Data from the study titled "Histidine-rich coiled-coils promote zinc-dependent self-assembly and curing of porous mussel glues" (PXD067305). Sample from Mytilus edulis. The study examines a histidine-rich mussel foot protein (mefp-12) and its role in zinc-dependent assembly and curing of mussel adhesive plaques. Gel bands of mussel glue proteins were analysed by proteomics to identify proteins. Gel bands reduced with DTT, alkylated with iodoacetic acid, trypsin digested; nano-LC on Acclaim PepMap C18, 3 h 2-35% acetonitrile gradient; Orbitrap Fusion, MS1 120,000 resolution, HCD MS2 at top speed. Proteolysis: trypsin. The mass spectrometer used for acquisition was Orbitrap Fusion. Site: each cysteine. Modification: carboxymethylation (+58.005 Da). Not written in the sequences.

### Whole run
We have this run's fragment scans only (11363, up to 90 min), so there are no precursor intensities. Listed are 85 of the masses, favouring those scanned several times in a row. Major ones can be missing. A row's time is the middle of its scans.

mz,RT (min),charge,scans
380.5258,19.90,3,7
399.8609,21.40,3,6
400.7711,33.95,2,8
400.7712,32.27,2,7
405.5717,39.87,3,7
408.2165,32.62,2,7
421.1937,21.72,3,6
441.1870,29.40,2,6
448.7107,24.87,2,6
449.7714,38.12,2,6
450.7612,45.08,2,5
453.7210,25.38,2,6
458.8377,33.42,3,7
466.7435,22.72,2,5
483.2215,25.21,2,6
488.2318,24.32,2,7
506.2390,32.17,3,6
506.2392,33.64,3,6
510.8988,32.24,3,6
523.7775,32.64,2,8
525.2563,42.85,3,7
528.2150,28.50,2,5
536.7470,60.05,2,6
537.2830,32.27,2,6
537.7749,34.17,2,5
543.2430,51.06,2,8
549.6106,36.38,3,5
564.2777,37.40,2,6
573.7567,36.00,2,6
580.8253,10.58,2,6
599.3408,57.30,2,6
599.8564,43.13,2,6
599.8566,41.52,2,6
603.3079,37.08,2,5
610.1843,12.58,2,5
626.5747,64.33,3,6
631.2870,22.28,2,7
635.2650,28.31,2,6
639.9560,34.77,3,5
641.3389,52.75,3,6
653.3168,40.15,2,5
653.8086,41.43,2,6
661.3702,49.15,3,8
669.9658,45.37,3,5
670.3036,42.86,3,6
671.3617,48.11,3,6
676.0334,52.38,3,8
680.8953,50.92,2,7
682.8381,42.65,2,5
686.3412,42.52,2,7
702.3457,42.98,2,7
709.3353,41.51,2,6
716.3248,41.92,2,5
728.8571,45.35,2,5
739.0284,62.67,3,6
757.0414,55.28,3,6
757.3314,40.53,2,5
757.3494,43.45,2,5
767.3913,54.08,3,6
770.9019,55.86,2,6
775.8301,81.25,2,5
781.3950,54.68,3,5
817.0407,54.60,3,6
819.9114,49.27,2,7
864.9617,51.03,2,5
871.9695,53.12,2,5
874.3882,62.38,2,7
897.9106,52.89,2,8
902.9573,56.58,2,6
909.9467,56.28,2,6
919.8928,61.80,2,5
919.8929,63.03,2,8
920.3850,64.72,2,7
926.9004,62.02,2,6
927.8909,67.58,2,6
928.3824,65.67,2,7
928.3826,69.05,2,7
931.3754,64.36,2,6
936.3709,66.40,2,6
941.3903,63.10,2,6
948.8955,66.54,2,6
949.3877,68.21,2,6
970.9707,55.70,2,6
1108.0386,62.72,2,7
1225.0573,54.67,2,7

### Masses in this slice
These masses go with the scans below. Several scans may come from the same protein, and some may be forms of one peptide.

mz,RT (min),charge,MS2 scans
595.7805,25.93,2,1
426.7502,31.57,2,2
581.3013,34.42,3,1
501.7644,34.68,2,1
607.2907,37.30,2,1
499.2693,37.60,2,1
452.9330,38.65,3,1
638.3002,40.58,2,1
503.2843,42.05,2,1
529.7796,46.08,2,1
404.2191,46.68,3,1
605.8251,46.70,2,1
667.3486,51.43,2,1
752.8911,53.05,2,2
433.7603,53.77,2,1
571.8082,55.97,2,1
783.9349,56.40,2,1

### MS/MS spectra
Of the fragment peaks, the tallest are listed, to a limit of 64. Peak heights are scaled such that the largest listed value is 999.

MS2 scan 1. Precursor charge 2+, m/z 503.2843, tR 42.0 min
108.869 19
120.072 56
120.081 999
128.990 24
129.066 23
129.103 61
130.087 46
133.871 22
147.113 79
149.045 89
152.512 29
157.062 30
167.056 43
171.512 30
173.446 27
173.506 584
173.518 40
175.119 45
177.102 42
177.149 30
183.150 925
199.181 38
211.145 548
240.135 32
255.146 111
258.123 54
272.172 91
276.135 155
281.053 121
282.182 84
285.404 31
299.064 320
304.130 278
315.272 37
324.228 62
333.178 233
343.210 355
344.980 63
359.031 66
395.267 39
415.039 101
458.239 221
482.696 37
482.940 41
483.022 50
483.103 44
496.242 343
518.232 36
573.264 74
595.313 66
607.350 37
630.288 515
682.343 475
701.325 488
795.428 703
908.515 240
Top candidate: PLISVYGEK
Certainty: confident, 99%
From: RP-L4e (MEDL_41054, A0A8S3T394)
Fragment annotation:
129.103 y1-H2O
130.087 y1-NH3
147.113 y1
183.150 a2
211.145 b2
324.228 b3
333.178 y3
496.242 y4
595.313 y5
682.343 y6
795.428 y7
908.515 y8

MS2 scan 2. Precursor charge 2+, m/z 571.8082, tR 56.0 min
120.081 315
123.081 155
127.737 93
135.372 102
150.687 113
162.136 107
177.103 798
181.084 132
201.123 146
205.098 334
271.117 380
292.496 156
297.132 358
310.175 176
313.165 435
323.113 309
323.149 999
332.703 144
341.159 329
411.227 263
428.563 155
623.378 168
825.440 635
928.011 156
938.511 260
Top candidate: GFLSDVITYK
Certainty: confident, 99%
From: acetyl-CoA C-acyltransferase (MEDL_21777, A0A8S3RL88)
Fragment annotation:
120.081 immonium F
177.103 a2
201.123 int LS
205.098 b2
310.175 y2
411.227 y3
623.378 y5
825.440 y7
938.511 y8

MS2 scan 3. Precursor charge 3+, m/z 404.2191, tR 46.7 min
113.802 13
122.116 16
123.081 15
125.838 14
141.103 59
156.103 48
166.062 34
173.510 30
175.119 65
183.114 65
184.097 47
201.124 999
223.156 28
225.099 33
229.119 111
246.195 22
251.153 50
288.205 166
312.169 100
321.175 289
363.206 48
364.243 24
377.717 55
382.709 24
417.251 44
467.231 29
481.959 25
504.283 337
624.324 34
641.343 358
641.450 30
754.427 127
Top candidate: DLDIIHSELR
Certainty: confident, 99%
From: Obg-like ATPase 1 (MEDL_55039, A0A8S3UGN8)
Fragment annotation:
175.119 y1
201.124 a2
223.156 int IH-CO
225.099 int HS
229.119 b2
251.153 int IH
288.205 y2
312.169 y5-H2O 2+
321.175 y5 2+
377.717 y6 2+
417.251 y3
467.231 int IHSE
504.283 y4
641.343 y5
754.427 y6

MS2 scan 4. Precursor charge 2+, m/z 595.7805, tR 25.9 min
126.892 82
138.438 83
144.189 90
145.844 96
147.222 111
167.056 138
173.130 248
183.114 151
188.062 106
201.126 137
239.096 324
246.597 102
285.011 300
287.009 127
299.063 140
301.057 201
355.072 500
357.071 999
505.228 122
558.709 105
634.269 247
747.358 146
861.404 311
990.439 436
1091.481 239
Top candidate: VTENLENDEK
Certainty: confident, 99%
From: YWHAB_Q_Z (MEDL_42393, A0A8S3TGS3)
Fragment annotation:
173.130 a2
183.114 b2-H2O
201.126 b2
505.228 y4
634.269 y5
747.358 y6
861.404 y7
990.439 y8
1091.481 y9

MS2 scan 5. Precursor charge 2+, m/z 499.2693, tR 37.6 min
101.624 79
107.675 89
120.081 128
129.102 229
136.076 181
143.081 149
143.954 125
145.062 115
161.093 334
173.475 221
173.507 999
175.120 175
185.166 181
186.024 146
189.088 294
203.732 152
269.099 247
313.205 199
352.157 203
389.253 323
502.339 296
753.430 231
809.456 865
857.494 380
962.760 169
Top candidate: TSGSYLTIR
Certainty: likely, 75%
Alternative assignments: something unlisted, unlikely, 25%
From: SHSP domain-containing protein (MEDL_7797, A0A8S3Q729), if the peptide is right
Fragment annotation:
136.076 immonium Y
161.093 a2
175.120 y1
189.088 b2
389.253 y3
502.339 y4
809.456 y7

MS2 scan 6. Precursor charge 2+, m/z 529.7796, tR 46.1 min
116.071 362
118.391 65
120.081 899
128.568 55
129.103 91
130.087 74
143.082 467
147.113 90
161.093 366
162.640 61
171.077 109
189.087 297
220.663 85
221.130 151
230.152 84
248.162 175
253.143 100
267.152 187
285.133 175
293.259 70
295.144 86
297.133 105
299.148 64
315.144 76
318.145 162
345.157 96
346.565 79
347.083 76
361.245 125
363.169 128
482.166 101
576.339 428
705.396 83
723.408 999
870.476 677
Top candidate: STFFNTLTK
Certainty: confident, 99%
From: Obg-like ATPase 1 (MEDL_55039, A0A8S3UGN8)
Fragment annotation:
120.081 immonium F
129.103 y1-H2O
130.087 y1-NH3
147.113 y1
161.093 a2
171.077 b2-H2O
189.087 b2
230.152 y2-H2O
248.162 y2
267.152 int FF-CO
295.144 int FF
318.145 b3-H2O
345.157 int FNT-H2O
361.245 y3
363.169 int FNT
576.339 y5
705.396 y6-H2O
723.408 y6
870.476 y7

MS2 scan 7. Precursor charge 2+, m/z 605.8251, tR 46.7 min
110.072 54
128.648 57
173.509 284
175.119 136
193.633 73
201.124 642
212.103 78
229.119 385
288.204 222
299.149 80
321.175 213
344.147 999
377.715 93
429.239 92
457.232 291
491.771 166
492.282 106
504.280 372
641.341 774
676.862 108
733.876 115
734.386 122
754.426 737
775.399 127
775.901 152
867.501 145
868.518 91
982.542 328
The same neutral mass as scan 3, at another charge and at about the same time. Shared peaks include scan 3's b2, y1, y2, y4, y5, y5 2+, y6 and y6 2+.
Top candidate: DLDIIHSELR
Certainty: confident, 99%
From: Obg-like ATPase 1 (MEDL_55039, A0A8S3UGN8)
Fragment annotation:
110.072 immonium H
175.119 y1
201.124 a2
229.119 b2
288.204 y2
321.175 y5 2+
344.147 b3
377.715 y6 2+
429.239 a4
457.232 b4
491.771 y8 2+
504.280 y4
641.341 y5
754.426 y6
867.501 y7
982.542 y8

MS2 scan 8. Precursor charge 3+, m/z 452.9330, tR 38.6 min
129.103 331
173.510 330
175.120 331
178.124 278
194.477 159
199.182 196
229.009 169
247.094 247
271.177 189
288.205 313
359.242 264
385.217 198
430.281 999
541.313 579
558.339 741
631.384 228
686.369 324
Top candidate: LLKSDEIQAAIR
Certainty: confident, 99%
From: RP-L4e (MEDL_41054, A0A8S3T394)
Fragment annotation:
175.120 y1
199.182 a2
271.177 y2-NH3
288.205 y2
359.242 y3
430.281 y4
541.313 y5-NH3
558.339 y5
686.369 b6

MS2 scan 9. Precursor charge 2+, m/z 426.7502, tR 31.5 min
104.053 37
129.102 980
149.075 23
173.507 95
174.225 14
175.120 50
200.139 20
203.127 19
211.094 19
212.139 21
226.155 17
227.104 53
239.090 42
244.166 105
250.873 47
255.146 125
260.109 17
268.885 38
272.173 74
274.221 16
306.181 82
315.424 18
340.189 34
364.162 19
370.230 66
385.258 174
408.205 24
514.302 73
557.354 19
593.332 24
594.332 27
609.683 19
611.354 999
Top candidate: [Acetyl]-AKPELPR
Certainty: confident, 99%
From: KY-like immunoglobulin-like domain-containing protein (MEDL_25273, A0A8S3S2V1)
Fragment annotation:
175.120 y1
226.155 int KP
227.104 int PE
255.146 y2-NH3
272.173 y2
306.181 y5 2+
340.189 int PEL
370.230 y6 2+
385.258 y3
514.302 y4
594.332 y5-NH3
611.354 y5

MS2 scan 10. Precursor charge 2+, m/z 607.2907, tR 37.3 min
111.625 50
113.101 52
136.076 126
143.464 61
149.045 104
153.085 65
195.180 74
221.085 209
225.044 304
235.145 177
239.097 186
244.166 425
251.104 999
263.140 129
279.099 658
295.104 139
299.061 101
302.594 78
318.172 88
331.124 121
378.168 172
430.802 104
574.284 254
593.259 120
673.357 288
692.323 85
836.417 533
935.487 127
Top candidate: DYVYVSQDPK
Certainty: confident, 99%
From: acetyl-CoA C-acyltransferase (MEDL_21777, A0A8S3RL88)
Fragment annotation:
136.076 immonium Y
235.145 int YV-CO
244.166 y2
251.104 a2
263.140 int YV
279.099 b2
331.124 int SQD
378.168 b3
574.284 y5
673.357 y6
836.417 y7
935.487 y8

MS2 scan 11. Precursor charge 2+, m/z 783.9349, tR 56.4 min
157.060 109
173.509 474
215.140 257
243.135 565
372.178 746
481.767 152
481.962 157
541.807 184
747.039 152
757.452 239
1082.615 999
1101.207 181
Top candidate: IEEIPEVPLVVSDK
Certainty: probable, 90%
From: RP-L4e (MEDL_41054, A0A8S3T394)
Fragment annotation:
215.140 a2
243.135 b2
372.178 b3
541.807 y10 2+
757.452 y7
1082.615 y10

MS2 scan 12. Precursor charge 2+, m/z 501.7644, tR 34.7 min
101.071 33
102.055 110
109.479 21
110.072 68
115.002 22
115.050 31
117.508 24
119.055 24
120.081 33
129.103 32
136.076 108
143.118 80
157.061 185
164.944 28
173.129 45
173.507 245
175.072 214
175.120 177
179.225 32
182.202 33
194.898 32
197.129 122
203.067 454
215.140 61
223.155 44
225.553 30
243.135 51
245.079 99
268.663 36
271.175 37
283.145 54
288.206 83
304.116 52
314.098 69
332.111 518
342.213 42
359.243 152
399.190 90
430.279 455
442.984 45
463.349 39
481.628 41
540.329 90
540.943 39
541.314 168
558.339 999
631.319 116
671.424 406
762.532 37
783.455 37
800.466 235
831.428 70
Against scan 8, this peptide measures about 354.26 Da lighter. The peaks in common include that scan's y1, y2, y3, y4 and y5. Moved by the same mass: that scan's b6 to 332.111 (b3 here).
Top candidate: SDEIQAAIR
Certainty: confident, 99%
From: RP-L4e (MEDL_41054, A0A8S3T394)
Fragment annotation:
101.071 immonium Q
102.055 immonium E
175.072 a2
175.120 y1
203.067 b2
215.140 int EI-CO
243.135 int EI
245.079 int DE
271.175 y2-NH3
288.206 y2
304.116 a3
314.098 b3-H2O
332.111 b3
342.213 y3-NH3
359.243 y3
430.279 y4
541.314 y5-NH3
558.339 y5
671.424 y6
800.466 y7

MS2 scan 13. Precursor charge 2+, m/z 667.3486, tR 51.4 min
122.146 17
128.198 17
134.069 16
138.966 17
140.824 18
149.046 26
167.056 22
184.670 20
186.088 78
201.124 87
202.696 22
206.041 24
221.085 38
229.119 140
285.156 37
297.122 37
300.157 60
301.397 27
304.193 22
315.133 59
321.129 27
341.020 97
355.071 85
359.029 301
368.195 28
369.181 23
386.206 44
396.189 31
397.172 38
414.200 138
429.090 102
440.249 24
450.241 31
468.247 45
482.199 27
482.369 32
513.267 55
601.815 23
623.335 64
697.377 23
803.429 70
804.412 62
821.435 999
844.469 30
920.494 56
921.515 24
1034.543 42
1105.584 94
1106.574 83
Top candidate: VEANVPTPFFGR
Certainty: probable, 90%
From: Obg-like ATPase 1 (MEDL_55039, A0A8S3UGN8)
Fragment annotation:
186.088 int AN
201.124 a2
229.119 b2
285.156 int ANV
297.122 int EAN-H2O
300.157 b3
315.133 int EAN
386.206 a4
396.189 b4-H2O
397.172 b4-NH3
414.200 b4
513.267 b5
623.335 y5
803.429 y7-H2O
804.412 y7-NH3
821.435 y7
920.494 y8
1034.543 y9
1105.584 y10

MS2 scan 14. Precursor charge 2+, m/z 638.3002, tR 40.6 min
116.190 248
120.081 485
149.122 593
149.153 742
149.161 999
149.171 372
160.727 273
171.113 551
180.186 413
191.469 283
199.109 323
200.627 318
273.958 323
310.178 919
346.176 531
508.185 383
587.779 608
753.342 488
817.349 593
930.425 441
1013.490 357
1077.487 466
Top candidate: TPFLM[Oxidation]SGTDYK
Certainty: confident, 99%
From: acetyl-CoA C-acyltransferase (MEDL_21777, A0A8S3RL88)
Fragment annotation:
120.081 immonium F
171.113 a2
199.109 b2
310.178 y2
346.176 b3
587.779 y10 2+
753.342 y7-CH4SO
817.349 y7
930.425 y8
1077.487 y9

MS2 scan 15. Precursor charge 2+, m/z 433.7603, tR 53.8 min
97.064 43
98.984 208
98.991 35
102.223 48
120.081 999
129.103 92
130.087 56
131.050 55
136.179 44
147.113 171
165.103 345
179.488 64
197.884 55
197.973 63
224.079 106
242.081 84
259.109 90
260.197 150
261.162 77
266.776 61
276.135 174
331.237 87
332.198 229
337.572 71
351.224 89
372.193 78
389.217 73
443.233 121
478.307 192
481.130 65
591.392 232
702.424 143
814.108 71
Top candidate: FQIFALK
Certainty: confident, 98%
From: KY-like immunoglobulin-like domain-containing protein (MEDL_25273, A0A8S3S2V1)
Fragment annotation:
120.081 immonium F
129.103 y1-H2O
130.087 y1-NH3
147.113 y1
259.109 b2-NH3
260.197 y2
261.162 int IF
276.135 b2
331.237 y3
332.198 int IFA
372.193 b3-NH3
389.217 b3
478.307 y4
591.392 y5
702.424 y6-NH3

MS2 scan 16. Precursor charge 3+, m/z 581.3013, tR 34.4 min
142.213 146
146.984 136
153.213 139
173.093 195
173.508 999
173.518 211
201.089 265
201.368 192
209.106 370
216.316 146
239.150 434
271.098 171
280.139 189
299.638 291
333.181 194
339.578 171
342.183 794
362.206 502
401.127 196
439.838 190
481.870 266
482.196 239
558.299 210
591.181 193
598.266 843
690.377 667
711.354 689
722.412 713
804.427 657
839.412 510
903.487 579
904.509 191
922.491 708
Top candidate: AHIM[Oxidation]EIQVNGGTISQK
Certainty: probable, 90%
From: RP-L3e (MEDL_31145, A0A8S3S6J4)
Fragment annotation:
173.093 y3-NH3 2+
209.106 b2
299.638 b5 2+
362.206 y3
598.266 b5
690.377 y7
711.354 b6
804.427 y8
839.412 b7
903.487 y9

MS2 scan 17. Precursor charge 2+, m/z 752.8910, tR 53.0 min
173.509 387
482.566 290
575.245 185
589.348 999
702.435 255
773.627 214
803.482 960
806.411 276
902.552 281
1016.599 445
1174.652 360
Top candidate: GDASGTNVTLPAVFR
Certainty: probable, 90%
From: RP-L4e (MEDL_41054, A0A8S3T394)
Fragment annotation:
589.348 y5
702.435 y6
803.482 y7
902.552 y8
1016.599 y9

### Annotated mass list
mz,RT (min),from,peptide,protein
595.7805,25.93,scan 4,VTENLENDEK,YWHAB_Q_Z (A0A8S3TGS3)
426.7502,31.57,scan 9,[Acetyl]-AKPELPR,KY-like immunoglobulin-like domain-containing protein (A0A8S3S2V1)
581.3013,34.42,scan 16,AHIM[Oxidation]EIQVNGGTISQK,RP-L3e (A0A8S3S6J4)
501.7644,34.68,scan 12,SDEIQAAIR,RP-L4e (A0A8S3T394)
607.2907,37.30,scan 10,DYVYVSQDPK,acetyl-CoA C-acyltransferase (A0A8S3RL88)
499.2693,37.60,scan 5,TSGSYLTIR (uncertain),"SHSP domain-containing protein (A0A8S3Q729), if the peptide is right"
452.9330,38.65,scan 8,LLKSDEIQAAIR,RP-L4e (A0A8S3T394)
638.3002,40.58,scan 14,TPFLM[Oxidation]SGTDYK,acetyl-CoA C-acyltransferase (A0A8S3RL88)
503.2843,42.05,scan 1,PLISVYGEK,RP-L4e (A0A8S3T394)
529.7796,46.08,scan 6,STFFNTLTK,Obg-like ATPase 1 (A0A8S3UGN8)
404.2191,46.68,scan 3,DLDIIHSELR,Obg-like ATPase 1 (A0A8S3UGN8)
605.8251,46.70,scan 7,DLDIIHSELR,Obg-like ATPase 1 (A0A8S3UGN8)
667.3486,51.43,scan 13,VEANVPTPFFGR,Obg-like ATPase 1 (A0A8S3UGN8)
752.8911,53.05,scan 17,GDASGTNVTLPAVFR,RP-L4e (A0A8S3T394)
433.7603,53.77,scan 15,FQIFALK,KY-like immunoglobulin-like domain-containing protein (A0A8S3S2V1)
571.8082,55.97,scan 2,GFLSDVITYK,acetyl-CoA C-acyltransferase (A0A8S3RL88)
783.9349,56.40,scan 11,IEEIPEVPLVVSDK,RP-L4e (A0A8S3T394)

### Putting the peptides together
- Scans 1, 8, 11, 12 and 17: 5 peptides of RP-L4e (MEDL_41054, A0A8S3T394). These scans cover residues 15-38, 153-166 and 301-312 of its 394 residues.
- Scans 2, 10 and 14: 3 peptides of acetyl-CoA C-acyltransferase (MEDL_21777, A0A8S3RL88). These scans cover residues 57-67, 255-264 and 336-345 of its 446 residues.
- Scans 3, 6, 7 and 13: 3 peptides of Obg-like ATPase 1 (MEDL_55039, A0A8S3UGN8). These scans cover residues 7-18, 36-44 and 144-153 of its 396 residues.
- Scans 9 and 15: 2 peptides of KY-like immunoglobulin-like domain-containing protein (MEDL_25273, A0A8S3S2V1). These scans cover residues 2-8 and 91-97 of its 218 residues.